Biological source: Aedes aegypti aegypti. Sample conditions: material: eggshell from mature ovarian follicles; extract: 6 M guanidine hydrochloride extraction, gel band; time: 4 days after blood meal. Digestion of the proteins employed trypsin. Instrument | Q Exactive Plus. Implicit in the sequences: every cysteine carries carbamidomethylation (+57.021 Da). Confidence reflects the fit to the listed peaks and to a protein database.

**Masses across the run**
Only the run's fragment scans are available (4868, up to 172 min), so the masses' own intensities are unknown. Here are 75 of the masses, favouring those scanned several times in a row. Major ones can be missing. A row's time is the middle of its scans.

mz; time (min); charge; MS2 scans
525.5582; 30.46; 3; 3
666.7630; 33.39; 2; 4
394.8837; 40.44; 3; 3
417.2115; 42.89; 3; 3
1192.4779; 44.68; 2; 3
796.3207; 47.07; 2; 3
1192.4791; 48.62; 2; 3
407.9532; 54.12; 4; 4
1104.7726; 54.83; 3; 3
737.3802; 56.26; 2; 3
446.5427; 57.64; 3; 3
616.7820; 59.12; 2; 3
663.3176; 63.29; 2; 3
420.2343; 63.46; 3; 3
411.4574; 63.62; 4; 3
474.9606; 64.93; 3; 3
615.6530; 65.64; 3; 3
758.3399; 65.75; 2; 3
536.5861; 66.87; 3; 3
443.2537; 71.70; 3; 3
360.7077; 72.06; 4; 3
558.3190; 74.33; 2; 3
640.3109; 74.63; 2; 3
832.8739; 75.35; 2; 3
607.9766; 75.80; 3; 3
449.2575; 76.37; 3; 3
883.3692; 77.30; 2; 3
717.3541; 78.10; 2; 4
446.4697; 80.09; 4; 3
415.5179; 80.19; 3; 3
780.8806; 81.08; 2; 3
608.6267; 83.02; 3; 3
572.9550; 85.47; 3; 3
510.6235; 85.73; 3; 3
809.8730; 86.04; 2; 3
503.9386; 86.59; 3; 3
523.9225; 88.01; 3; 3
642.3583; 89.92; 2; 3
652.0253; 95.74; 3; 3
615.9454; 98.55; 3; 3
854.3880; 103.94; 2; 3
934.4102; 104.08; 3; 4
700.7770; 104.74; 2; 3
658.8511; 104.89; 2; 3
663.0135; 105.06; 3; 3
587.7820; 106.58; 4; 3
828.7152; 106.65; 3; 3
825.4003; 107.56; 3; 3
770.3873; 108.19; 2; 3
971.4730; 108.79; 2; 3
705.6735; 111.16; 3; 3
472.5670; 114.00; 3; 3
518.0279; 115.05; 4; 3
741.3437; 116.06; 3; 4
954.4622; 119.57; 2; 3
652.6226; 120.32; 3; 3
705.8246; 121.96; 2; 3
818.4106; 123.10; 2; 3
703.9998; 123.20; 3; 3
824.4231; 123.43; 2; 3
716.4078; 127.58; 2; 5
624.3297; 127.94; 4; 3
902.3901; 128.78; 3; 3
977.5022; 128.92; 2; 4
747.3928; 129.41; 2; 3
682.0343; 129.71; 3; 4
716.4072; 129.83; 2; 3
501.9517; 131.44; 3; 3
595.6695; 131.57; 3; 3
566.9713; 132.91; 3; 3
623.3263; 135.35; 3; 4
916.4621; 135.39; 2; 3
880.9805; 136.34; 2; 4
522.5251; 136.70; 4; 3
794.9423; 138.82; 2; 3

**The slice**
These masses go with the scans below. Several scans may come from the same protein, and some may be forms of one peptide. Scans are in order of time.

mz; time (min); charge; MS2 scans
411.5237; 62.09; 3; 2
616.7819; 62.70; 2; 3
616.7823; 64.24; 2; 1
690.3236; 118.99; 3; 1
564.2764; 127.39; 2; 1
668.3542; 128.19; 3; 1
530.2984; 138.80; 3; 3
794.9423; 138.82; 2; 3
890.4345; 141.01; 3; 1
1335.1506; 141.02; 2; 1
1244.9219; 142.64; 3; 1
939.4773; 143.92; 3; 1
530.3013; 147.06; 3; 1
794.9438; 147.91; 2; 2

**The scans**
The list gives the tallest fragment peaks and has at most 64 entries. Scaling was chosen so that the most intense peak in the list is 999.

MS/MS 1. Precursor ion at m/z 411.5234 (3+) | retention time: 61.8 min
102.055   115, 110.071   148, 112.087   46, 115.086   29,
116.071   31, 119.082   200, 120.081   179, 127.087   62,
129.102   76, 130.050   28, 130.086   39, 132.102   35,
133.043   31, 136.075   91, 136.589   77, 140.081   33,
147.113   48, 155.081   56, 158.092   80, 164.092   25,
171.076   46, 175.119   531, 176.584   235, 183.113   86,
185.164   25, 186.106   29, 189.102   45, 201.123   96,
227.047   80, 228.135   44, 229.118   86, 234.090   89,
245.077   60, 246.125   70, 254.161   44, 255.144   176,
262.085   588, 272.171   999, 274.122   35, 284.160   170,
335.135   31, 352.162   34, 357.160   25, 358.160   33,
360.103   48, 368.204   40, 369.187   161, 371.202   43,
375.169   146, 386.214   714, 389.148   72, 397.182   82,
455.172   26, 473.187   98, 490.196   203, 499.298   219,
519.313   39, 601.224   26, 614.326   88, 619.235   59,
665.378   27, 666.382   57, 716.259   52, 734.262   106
Peptide: TCLDEDLNPR (secure, 99%)
Peak labels:
- y1, 175.12
- y2, 272.17
- y2²⁺, 136.59
- y3, 386.21
- y4, 499.30
- y5, 614.33
- b2, 262.09
- b3, 375.17
- b4, 490.20
- b5, 619.24
- b6, 734.26
- y1-NH3, 158.09
- y2-H2O, 254.16
- y2-NH3, 255.14
- y3-H2O, 368.20
- y3-NH3, 369.19
- b3-H2O, 357.16
- b5-H2O, 601.22
- b6-H2O, 716.26
- a2, 234.09
- int(LD-CO), 201.12
- int(LN), 228.14
- int(LD), 229.12
- int(DE), 245.08
- int(CL-CO), 246.13
- int(CL), 274.12
- int(LDE), 358.16
- int(DED), 360.10
- int(CLD), 389.15
- int(LDED), 473.19
- immonium E, 102.06
- immonium R-NH3, 112.09
- immonium C(cam), 133.04

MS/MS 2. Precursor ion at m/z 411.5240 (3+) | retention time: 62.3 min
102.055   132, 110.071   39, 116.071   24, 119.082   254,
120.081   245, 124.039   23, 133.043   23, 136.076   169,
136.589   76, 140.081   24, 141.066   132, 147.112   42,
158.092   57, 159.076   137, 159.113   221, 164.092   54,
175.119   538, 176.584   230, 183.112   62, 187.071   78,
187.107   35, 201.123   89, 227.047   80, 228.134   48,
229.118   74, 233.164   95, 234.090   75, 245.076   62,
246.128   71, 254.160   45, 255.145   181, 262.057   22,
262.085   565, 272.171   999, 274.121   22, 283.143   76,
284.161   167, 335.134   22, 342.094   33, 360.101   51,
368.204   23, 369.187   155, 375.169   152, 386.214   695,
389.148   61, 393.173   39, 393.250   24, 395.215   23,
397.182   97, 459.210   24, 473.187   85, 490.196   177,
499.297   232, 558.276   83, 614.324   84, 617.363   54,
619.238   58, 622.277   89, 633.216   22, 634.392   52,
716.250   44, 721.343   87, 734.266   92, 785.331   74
Same precursor as scan 1. Recurring here: that scan's b5, b6, y1, y2, y2²⁺, y3, y4 and y5.
Peptide: TCLDEDLNPR (secure, 99%)
Peak labels:
- y1, 175.12
- y2, 272.17
- y2²⁺, 136.59
- y3, 386.21
- y4, 499.30
- y5, 614.32
- b2, 262.09
- b3, 375.17
- b4, 490.20
- b5, 619.24
- b6, 734.27
- y1-NH3, 158.09
- y2-H2O, 254.16
- y2-NH3, 255.15
- y3-H2O, 368.20
- y3-NH3, 369.19
- b6-H2O, 716.25
- a2, 234.09
- int(LD-CO), 201.12
- int(LN), 228.13
- int(LD), 229.12
- int(DE), 245.08
- int(CL-CO), 246.13
- int(CL), 274.12
- int(DED-H2O), 342.09
- int(DED), 360.10
- int(CLD), 389.15
- int(LDED), 473.19
- immonium E, 102.06
- immonium C(cam), 133.04

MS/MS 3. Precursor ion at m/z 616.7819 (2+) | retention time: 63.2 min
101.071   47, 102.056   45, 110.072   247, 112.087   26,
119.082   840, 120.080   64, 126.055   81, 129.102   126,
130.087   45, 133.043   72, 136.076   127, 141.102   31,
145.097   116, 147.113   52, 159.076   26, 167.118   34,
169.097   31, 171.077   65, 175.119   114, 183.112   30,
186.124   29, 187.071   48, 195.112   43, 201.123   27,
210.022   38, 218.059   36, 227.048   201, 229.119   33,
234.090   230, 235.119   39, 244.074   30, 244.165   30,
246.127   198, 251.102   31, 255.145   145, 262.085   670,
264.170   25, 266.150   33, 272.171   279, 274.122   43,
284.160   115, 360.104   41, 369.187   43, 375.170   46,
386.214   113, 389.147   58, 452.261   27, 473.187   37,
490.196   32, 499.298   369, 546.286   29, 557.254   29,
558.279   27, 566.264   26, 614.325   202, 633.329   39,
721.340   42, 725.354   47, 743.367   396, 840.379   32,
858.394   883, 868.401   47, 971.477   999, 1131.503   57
Same neutral mass as scan 1, in a different charge state. Recurring here: scan 1's b2, b3, b4, y1, y2, y3, y4 and y5.
Peptide: TCLDEDLNPR (secure, 99%)
Peak labels:
- y1, 175.12
- y2, 272.17
- y3, 386.21
- y4, 499.30
- y5, 614.33
- y6, 743.37
- y7, 858.39
- y8, 971.48
- y9, 1131.50
- y9²⁺, 566.26
- b2, 262.09
- b3, 375.17
- b4, 490.20
- y2-NH3, 255.15
- y3-NH3, 369.19
- y6-H2O, 725.35
- y7-H2O, 840.38
- y9-H2O²⁺, 557.25
- b2-H2O, 244.07
- a2, 234.09
- int(LD-CO), 201.12
- int(LD), 229.12
- int(CL-CO), 246.13
- int(CL), 274.12
- int(DED), 360.10
- int(CLD), 389.15
- int(LDED), 473.19
- immonium E, 102.06
- immonium R-NH3, 112.09
- immonium C(cam), 133.04

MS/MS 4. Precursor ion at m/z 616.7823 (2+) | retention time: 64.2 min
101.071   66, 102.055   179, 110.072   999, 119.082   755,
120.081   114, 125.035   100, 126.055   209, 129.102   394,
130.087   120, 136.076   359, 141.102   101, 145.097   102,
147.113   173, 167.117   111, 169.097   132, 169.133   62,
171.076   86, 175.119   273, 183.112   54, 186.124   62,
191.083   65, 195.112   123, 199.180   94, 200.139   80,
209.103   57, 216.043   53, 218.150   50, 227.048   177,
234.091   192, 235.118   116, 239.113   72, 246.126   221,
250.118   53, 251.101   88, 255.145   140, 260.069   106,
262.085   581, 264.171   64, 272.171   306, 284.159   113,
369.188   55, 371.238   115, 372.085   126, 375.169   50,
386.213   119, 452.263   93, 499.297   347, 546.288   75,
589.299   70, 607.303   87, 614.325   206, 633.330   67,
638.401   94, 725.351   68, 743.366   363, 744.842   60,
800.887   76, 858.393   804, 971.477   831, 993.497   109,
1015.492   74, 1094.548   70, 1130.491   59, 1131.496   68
The same neutral mass as scan 2, at another charge, but 2 min later. Recurring here: scan 2's b2, b3, y1, y2, y3, y4 and y5.
Peptide: TCLDEDLNPR (secure, 99%)
Peak labels:
- y1, 175.12
- y2, 272.17
- y3, 386.21
- y4, 499.30
- y5, 614.33
- y6, 743.37
- y7, 858.39
- y8, 971.48
- b2, 262.09
- b3, 375.17
- y2-NH3, 255.15
- y3-NH3, 369.19
- y6-H2O, 725.35
- a2, 234.09
- immonium E, 102.06

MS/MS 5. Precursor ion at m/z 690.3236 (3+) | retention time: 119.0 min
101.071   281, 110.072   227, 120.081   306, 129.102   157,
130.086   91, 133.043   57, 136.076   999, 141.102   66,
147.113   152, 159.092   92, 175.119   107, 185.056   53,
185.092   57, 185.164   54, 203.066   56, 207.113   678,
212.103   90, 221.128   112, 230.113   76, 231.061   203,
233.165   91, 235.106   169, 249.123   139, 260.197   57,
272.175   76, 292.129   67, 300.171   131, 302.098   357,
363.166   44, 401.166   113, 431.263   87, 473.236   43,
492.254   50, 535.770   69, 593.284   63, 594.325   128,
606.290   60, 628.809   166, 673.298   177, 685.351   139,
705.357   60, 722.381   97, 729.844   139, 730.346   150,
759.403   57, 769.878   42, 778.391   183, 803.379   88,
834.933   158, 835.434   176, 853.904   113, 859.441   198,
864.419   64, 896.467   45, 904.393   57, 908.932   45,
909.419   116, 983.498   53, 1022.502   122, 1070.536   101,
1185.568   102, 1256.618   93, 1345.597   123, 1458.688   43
Peptide: AYQTFLCYYHQYGNLK (secure, 99%)
Peak labels:
- y1, 147.11
- y2, 260.20
- y4, 431.26
- y5, 594.33
- y6, 722.38
- y7, 859.44
- y8, 1022.50
- y9, 1185.57
- y9²⁺, 593.28
- y10, 1345.60
- y10²⁺, 673.30
- y11, 1458.69
- y11²⁺, 729.84
- y12²⁺, 803.38
- y13²⁺, 853.90
- b2, 235.11
- b3, 363.17
- y1-H2O, 129.10
- y1-NH3, 130.09
- y6-NH3, 705.36
- y14-H2O²⁺, 908.93
- y14-NH3²⁺, 909.42
- a2, 207.11
- int(QT-H2O), 212.10
- int(TF-CO), 221.13
- int(QT), 230.11
- int(TF), 249.12
- int(YQ), 292.13
- immonium Q, 101.07
- immonium H, 110.07
- immonium F, 120.08
- immonium C(cam), 133.04
- immonium Y, 136.08
- y11²⁺ 13C, 730.35

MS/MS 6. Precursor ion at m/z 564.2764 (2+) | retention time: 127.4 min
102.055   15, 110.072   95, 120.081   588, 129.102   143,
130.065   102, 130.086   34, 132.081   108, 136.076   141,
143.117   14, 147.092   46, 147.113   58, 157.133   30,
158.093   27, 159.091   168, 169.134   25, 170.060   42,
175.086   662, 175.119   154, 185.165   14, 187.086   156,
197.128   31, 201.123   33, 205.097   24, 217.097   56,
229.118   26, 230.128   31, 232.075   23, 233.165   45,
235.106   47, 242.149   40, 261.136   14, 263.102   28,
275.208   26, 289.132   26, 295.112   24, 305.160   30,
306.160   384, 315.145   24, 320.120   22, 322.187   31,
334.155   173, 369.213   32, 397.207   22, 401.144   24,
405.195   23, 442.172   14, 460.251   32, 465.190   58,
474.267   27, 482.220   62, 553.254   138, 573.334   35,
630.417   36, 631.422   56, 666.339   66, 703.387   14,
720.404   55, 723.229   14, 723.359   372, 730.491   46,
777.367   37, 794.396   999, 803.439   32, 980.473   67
Peptide: FWAGLACFR (secure, 99%)
Peak labels:
- y1, 175.12
- y2, 322.19
- y3, 482.22
- y4, 553.25
- y5, 666.34
- y6, 723.36
- y7, 794.40
- y8, 980.47
- b2, 334.16
- b3, 405.20
- y1-NH3, 158.09
- y2-NH3, 305.16
- y3-NH3, 465.19
- y7-NH3, 777.37
- a2, 306.16
- int(AC), 232.08
- int(AGL), 242.15
- int(WAG), 315.15
- immonium F, 120.08
- immonium W, 159.09

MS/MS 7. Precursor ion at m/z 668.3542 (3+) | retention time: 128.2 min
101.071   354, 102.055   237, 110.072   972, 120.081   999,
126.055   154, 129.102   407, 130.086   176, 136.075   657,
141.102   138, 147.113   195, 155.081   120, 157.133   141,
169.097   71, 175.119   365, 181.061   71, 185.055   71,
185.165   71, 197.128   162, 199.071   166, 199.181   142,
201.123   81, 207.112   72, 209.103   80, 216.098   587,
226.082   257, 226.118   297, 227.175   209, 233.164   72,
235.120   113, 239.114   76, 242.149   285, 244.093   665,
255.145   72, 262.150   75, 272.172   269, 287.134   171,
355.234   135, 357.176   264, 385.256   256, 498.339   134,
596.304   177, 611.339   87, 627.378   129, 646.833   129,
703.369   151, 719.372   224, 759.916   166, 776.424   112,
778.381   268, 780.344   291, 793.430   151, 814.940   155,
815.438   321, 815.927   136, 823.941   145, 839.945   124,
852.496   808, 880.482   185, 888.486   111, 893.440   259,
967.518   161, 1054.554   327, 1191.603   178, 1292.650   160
Peptide: NEIQLLTHSDPQELLPR (secure, 99%)
Peak labels:
- y1, 175.12
- y2, 272.17
- y3, 385.26
- y4, 498.34
- y5, 627.38
- y7, 852.50
- y8, 967.52
- y9, 1054.55
- y10, 1191.60
- y10²⁺, 596.30
- y11, 1292.65
- y11²⁺, 646.83
- y12²⁺, 703.37
- y13²⁺, 759.92
- y14²⁺, 823.94
- y15²⁺, 880.48
- b2, 244.09
- b3, 357.18
- y2-NH3, 255.15
- y14-H2O²⁺, 814.94
- y14-NH3²⁺, 815.44
- b2-H2O, 226.08
- a2, 216.10
- int(LL-CO), 199.18
- int(PQ), 226.12
- int(LL), 227.18
- int(TH), 239.11
- int(IQ), 242.15
- int(IQL), 355.23
- immonium Q, 101.07
- immonium E, 102.06
- immonium H, 110.07

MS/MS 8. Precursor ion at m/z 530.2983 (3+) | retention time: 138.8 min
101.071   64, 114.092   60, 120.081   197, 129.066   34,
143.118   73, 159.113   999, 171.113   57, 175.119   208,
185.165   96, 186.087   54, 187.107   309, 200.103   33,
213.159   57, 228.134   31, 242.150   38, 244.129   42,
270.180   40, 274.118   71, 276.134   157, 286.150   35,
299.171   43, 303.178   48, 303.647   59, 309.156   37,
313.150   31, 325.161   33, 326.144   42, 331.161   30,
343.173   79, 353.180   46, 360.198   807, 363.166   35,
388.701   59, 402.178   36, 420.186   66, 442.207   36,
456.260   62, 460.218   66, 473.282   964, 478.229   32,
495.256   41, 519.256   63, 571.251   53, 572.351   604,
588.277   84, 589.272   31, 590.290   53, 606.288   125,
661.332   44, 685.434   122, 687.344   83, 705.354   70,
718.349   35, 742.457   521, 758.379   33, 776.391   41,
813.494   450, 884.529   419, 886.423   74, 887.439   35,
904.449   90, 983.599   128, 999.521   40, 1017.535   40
Peptide: SVGSFQVAAGLVLGQR (secure, 99%)
Peak labels:
- y1, 175.12
- y2, 303.18
- y3, 360.20
- y4, 473.28
- y5, 572.35
- y6, 685.43
- y7, 742.46
- y8, 813.49
- y9, 884.53
- y10, 983.60
- b2, 187.11
- b3, 244.13
- b4, 331.16
- b5, 478.23
- b6, 606.29
- b7, 705.35
- b8, 776.39
- b10, 904.45
- b11, 1017.54
- y2-NH3, 286.15
- y3-NH3, 343.17
- y4-NH3, 456.26
- b4-H2O, 313.15
- b5-H2O, 460.22
- b6-H2O, 588.28
- b7-H2O, 687.34
- b8-H2O, 758.38
- b11-H2O, 999.52
- a2, 159.11
- int(AG), 129.07
- int(VA-CO), 143.12
- int(VA), 171.11
- int(LV-CO), 185.17
- int(GQ), 186.09
- int(AAG), 200.10
- int(LV), 213.16
- int(QV), 228.13
- int(VAA), 242.15
- int(GLV), 270.18
- int(FQ), 276.13
- int(QVA), 299.17
- int(SFQ), 363.17
- int(GSFQ), 420.19
- immonium Q, 101.07
- immonium F, 120.08

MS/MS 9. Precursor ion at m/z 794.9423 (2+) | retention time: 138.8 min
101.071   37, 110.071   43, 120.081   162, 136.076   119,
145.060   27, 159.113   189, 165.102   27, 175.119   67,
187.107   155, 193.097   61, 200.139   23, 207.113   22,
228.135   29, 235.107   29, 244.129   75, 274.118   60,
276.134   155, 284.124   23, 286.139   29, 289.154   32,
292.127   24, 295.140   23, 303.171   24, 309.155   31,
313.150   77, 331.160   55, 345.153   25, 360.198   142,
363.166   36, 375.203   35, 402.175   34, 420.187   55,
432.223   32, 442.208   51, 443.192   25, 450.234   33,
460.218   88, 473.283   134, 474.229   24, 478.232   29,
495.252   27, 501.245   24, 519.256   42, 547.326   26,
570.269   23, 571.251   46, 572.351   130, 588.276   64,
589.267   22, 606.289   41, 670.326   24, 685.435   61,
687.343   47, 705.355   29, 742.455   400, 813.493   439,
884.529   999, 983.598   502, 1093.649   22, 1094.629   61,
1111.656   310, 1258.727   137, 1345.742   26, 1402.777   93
Same neutral mass as scan 8, at another charge and at about the same time. The peaks in common include scan 8's y3, y4, y5, y6, y7, y8, y9 and y10.
Peptide: SVGSFQVAAGLVLGQR (secure, 99%)
Peak labels:
- y1, 175.12
- y3, 360.20
- y4, 473.28
- y5, 572.35
- y6, 685.44
- y7, 742.46
- y8, 813.49
- y9, 884.53
- y10, 983.60
- y11, 1111.66
- y12, 1258.73
- y14, 1402.78
- b2, 187.11
- b3, 244.13
- b4, 331.16
- b5, 478.23
- b6, 606.29
- b7, 705.36
- y11-NH3, 1094.63
- b4-H2O, 313.15
- b5-H2O, 460.22
- b6-H2O, 588.28
- b7-H2O, 687.34
- a2, 159.11
- a5, 450.23
- int(GS), 145.06
- int(QV-CO), 200.14
- int(SF-CO), 207.11
- int(QV), 228.14
- int(SF), 235.11
- int(GSF-H2O), 274.12
- int(FQ), 276.13
- int(GSF), 292.13
- int(SFQ-H2O), 345.15
- int(SFQ), 363.17
- int(FQV), 375.20
- int(GSFQ), 420.19
- immonium Q, 101.07
- immonium F, 120.08

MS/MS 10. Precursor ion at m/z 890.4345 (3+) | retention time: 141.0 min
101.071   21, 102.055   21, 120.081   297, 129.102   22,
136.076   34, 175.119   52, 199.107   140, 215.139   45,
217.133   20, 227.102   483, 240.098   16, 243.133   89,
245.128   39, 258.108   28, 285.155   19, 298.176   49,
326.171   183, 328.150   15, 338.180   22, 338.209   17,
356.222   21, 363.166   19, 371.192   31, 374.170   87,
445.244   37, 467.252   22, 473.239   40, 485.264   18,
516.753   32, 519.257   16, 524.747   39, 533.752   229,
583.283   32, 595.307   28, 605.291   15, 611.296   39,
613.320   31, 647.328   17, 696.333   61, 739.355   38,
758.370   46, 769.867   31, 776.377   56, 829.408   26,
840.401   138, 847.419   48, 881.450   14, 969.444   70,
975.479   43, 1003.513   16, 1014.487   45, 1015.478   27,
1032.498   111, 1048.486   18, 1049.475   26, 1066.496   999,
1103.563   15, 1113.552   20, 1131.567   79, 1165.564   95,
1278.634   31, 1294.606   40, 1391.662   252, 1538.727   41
Peptide: ELLEQYAQGVFPEVPETQCLYR (secure, 99%)
Peak labels:
- y1, 175.12
- y2, 338.18
- y4, 611.30
- y5, 739.36
- y6, 840.40
- y7, 969.44
- y8, 1066.50
- y8²⁺, 533.75
- y9, 1165.56
- y9²⁺, 583.28
- y10, 1294.61
- y11, 1391.66
- y11²⁺, 696.33
- y12, 1538.73
- y12²⁺, 769.87
- b2, 243.13
- b4, 485.26
- b5, 613.32
- b6, 776.38
- b7, 847.42
- b8, 975.48
- b9, 1032.50
- b10, 1131.57
- b11, 1278.63
- y8-H2O, 1048.49
- y8-NH3, 1049.48
- y8-H2O²⁺, 524.75
- b3-H2O, 338.21
- b4-H2O, 467.25
- b5-H2O, 595.31
- b6-H2O, 758.37
- b7-H2O, 829.41
- b9-H2O, 1014.49
- b9-NH3, 1015.48
- b10-H2O, 1113.55
- a1, 102.06
- a2, 215.14
- int(PE-CO), 199.11
- int(FP-CO), 217.13
- int(PE), 227.10
- int(EQ-H2O), 240.10
- int(FP), 245.13
- int(EQ), 258.11
- int(QGV), 285.16
- int(PEV), 326.17
- int(PET), 328.15
- int(QYA), 363.17
- int(LEQ), 371.19
- int(FPE), 374.17
- int(VFPE), 473.24
- immonium Q, 101.07
- immonium F, 120.08
- immonium Y, 136.08

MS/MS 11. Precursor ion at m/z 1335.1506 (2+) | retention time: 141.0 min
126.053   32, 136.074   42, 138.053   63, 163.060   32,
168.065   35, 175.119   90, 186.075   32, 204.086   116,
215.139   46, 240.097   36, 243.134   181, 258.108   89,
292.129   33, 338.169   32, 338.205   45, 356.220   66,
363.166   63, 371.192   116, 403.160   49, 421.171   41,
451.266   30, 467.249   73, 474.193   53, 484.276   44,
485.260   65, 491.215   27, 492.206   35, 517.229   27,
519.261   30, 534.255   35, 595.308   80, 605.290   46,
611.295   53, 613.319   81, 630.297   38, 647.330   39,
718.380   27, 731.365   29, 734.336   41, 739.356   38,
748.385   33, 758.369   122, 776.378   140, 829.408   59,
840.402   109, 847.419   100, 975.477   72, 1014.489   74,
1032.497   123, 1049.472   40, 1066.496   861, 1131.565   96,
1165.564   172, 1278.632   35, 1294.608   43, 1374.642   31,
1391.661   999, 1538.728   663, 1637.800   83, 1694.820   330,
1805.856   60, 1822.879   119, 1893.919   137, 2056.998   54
The same neutral mass as scan 10, at another charge and at about the same time. The peaks in common include scan 10's y4, y5, y6, y8, y9, y10, y11 and y12.
Peptide: ELLEQYAQGVFPEVPETQCLYR (secure, 99%)
Peak labels:
- y1, 175.12
- y3, 451.27
- y4, 611.30
- y5, 739.36
- y6, 840.40
- y8, 1066.50
- y9, 1165.56
- y10, 1294.61
- y11, 1391.66
- y12, 1538.73
- y13, 1637.80
- y14, 1694.82
- y15, 1822.88
- y16, 1893.92
- b2, 243.13
- b3, 356.22
- b4, 485.26
- b5, 613.32
- b6, 776.38
- b7, 847.42
- b8, 975.48
- b9, 1032.50
- b10, 1131.57
- b11, 1278.63
- y8-NH3, 1049.47
- y11-NH3, 1374.64
- y15-NH3, 1805.86
- b3-H2O, 338.21
- b4-H2O, 467.25
- b5-H2O, 595.31
- b6-H2O, 758.37
- b7-H2O, 829.41
- b9-H2O, 1014.49
- a2, 215.14
- a6, 748.39
- int(EQ-H2O), 240.10
- int(EQ), 258.11
- int(QY), 292.13
- int(QYA), 363.17
- int(LEQ), 371.19
- int(EQY-H2O), 403.16
- int(EQY), 421.17
- int(LLEQ), 484.28
- int(EQYA), 492.21
- int(LEQY), 534.26
- immonium Y, 136.07

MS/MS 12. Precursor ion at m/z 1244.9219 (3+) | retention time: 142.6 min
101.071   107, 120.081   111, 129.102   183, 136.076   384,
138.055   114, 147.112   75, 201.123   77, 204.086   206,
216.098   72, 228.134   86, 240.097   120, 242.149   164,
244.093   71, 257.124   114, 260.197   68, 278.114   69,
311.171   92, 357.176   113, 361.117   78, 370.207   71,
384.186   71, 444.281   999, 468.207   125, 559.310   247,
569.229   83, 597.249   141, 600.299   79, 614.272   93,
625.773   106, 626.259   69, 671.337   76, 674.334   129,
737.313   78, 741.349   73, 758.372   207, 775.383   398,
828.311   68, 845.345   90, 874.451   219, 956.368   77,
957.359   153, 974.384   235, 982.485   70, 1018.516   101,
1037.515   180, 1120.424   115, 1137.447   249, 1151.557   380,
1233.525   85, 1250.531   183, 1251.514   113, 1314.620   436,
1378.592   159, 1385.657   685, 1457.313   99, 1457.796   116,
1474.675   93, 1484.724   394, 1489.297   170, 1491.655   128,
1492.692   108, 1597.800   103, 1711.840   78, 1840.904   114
Peptide: QQLDECAEYLQISAGSVENLVAYNYVTDDPSLK (secure, 99%)
Peak labels:
- y1, 147.11
- y2, 260.20
- y4, 444.28
- y5, 559.31
- y6, 674.33
- y7, 775.38
- y8, 874.45
- y9, 1037.52
- y10, 1151.56
- y11, 1314.62
- y12, 1385.66
- y13, 1484.72
- y14, 1597.80
- y15, 1711.84
- y16, 1840.90
- b2, 257.12
- b3, 370.21
- b5, 614.27
- b7, 845.35
- b8, 974.38
- b9, 1137.45
- b10, 1250.53
- b11, 1378.59
- y1-H2O, 129.10
- b2-NH3, 240.10
- b4-NH3, 468.21
- b5-NH3, 597.25
- b7-NH3, 828.31
- b8-H2O, 956.37
- b8-NH3, 957.36
- b9-NH3, 1120.42
- a1, 101.07
- int(IS), 201.12
- int(SAG), 216.10
- int(NL), 228.13
- int(QL), 242.15
- int(EN), 244.09
- int(YN), 278.11
- int(QLD), 357.18
- int(ECA), 361.12
- immonium Y, 136.08

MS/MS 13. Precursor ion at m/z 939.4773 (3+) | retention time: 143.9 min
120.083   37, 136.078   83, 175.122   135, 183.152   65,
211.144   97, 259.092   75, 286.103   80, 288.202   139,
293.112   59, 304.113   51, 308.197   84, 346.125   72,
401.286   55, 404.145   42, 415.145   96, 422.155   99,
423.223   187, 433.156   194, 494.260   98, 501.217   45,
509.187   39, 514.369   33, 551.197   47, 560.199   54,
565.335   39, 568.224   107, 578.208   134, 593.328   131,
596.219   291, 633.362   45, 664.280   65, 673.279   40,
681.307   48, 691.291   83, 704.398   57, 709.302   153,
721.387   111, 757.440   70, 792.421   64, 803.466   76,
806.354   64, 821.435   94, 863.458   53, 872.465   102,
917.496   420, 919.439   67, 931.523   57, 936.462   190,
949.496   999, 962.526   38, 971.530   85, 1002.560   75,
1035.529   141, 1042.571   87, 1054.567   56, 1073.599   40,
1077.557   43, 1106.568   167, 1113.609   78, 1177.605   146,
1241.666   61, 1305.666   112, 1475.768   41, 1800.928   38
Peptide: SSEEYIPLPPLDAVQAAVDCM[Oxidation]LILR (secure, 99%)
Peak labels:
- y2, 288.20
- y3, 401.29
- y4, 514.37
- y6, 821.44
- y7, 936.46
- y8, 1035.53
- y9, 1106.57
- y10, 1177.61
- y11, 1305.67
- y13, 1475.77
- y16, 1800.93
- y17²⁺, 949.50
- y19²⁺, 1054.57
- b3, 304.11
- b4, 433.16
- b5, 596.22
- b6, 709.30
- b7, 806.35
- b8, 919.44
- y6-CH4SO, 757.44
- y7-CH4SO, 872.47
- y8-CH4SO, 971.53
- y9-CH4SO, 1042.57
- y10-CH4SO, 1113.61
- y11-CH4SO, 1241.67
- y17-CH4SO²⁺, 917.50
- b3-H2O, 286.10
- b4-H2O, 415.15
- b5-H2O, 578.21
- b6-H2O, 691.29
- a5, 568.22
- a6, 681.31
- int(IP), 211.14
- int(EE), 259.09
- int(EY), 293.11
- int(PLP), 308.20
- int(SEE), 346.13
- int(EEY-H2O), 404.15
- int(EEY), 422.16
- int(PPLD), 423.22
- int(PPLDA), 494.26
- int(SEEY), 509.19
- int(PPLDAV), 593.33
- int(PLPPLD), 633.36

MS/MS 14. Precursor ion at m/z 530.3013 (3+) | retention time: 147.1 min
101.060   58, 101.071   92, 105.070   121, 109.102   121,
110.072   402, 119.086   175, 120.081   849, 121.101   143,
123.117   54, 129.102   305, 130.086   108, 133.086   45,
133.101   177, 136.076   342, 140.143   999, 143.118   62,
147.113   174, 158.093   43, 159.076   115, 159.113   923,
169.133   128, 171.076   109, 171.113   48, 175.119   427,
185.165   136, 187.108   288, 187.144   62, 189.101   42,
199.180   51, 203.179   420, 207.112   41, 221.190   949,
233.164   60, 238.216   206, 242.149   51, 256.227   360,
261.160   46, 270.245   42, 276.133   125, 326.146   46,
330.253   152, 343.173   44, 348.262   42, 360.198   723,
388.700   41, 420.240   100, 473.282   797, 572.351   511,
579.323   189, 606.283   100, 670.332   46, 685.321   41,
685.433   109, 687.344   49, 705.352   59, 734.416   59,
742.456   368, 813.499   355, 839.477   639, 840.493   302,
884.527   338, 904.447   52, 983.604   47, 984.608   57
Same precursor as scan 8, but 8 min later. Shared peaks include that scan's y3, y4, y5, y6, y7, y8, y9 and y10.
Peptide: SVGSFQVAAGLVLGQR (probable, 90%)
Peak labels:
- y1, 175.12
- y3, 360.20
- y4, 473.28
- y5, 572.35
- y6, 685.43
- y7, 742.46
- y8, 813.50
- y9, 884.53
- y10, 983.60
- b2, 187.11
- b6, 606.28
- b7, 705.35
- b10, 904.45
- y1-NH3, 158.09
- y3-NH3, 343.17
- b7-H2O, 687.34
- a2, 159.11
- int(VA-CO), 143.12
- int(VA), 171.11
- int(VAA), 242.15
- int(FQ), 276.13
- immonium Q, 101.07
- immonium F, 120.08
- y10 13C, 984.61

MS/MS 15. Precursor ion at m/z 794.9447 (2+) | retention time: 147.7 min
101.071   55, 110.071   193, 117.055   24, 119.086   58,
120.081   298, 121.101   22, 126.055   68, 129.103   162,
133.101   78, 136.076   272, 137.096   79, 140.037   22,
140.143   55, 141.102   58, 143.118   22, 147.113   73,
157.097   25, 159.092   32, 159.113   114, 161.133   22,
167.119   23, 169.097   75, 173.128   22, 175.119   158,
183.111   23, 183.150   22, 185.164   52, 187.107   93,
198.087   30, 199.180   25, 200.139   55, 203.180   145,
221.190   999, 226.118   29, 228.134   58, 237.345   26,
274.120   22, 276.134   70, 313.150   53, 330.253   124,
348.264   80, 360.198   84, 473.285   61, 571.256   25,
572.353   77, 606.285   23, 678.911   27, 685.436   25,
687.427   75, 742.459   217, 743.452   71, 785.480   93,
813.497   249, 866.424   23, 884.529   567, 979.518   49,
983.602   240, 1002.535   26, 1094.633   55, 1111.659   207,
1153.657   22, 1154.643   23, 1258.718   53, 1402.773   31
Same neutral mass as scan 8, at another charge, but 9 min later. The peaks in common include scan 8's y3, y4, y5, y6, y7, y8, y9 and y10.
Peptide: SVGSFQVAAGLVLGQR (secure, 99%)
Peak labels:
- y1, 175.12
- y3, 360.20
- y4, 473.29
- y5, 572.35
- y6, 685.44
- y7, 742.46
- y8, 813.50
- y9, 884.53
- y10, 983.60
- y11, 1111.66
- y12, 1258.72
- y14, 1402.77
- b2, 187.11
- b6, 606.29
- y11-NH3, 1094.63
- b2-H2O, 169.10
- b3-H2O, 226.12
- b4-H2O, 313.15
- a2, 159.11
- int(VG-CO), 129.10
- int(VG), 157.10
- int(QV-CO), 200.14
- int(QV), 228.13
- int(FQ), 276.13
- immonium Q, 101.07
- immonium F, 120.08

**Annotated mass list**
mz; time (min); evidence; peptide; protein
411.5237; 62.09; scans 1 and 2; TCLDEDLNPR; AAEL006398-PA (Q176E3)
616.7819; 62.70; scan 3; TCLDEDLNPR; AAEL006398-PA (Q176E3)
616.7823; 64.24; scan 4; TCLDEDLNPR; AAEL006398-PA (Q176E3)
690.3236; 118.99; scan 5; AYQTFLCYYHQYGNLK; AAEL006398-PA (Q176E3)
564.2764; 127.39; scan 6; FWAGLACFR; AAEL006398-PA (Q176E3)
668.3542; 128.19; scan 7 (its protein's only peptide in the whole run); NEIQLLTHSDPQELLPR; GCS light chain (A0A1S4EWT7) (rests on one peptide)
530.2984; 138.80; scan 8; SVGSFQVAAGLVLGQR; AAEL006398-PA (Q176E3)
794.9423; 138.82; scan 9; SVGSFQVAAGLVLGQR; AAEL006398-PA (Q176E3)
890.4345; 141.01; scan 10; ELLEQYAQGVFPEVPETQCLYR; AAEL006398-PA (Q176E3)
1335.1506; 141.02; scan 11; ELLEQYAQGVFPEVPETQCLYR; AAEL006398-PA (Q176E3)
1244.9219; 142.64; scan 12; QQLDECAEYLQISAGSVENLVAYNYVTDDPSLK; AAEL006398-PA (Q176E3)
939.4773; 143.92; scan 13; SSEEYIPLPPLDAVQAAVDCM[Oxidation]LILR; AAEL006398-PA (Q176E3)
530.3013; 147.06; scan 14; SVGSFQVAAGLVLGQR; AAEL006398-PA (Q176E3)
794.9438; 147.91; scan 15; SVGSFQVAAGLVLGQR; AAEL006398-PA (Q176E3)

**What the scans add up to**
- Scans 1, 2, 3, 4, 5, 6, 8, 9, 10, 11, 12, 13, 14 and 15: 7 peptides of AAEL006398-PA (AaeL_AAEL006398, Q176E3). These scans cover residues 43-75, 137-177, 181-202, 257-265 and 273-298 of its 336 residues.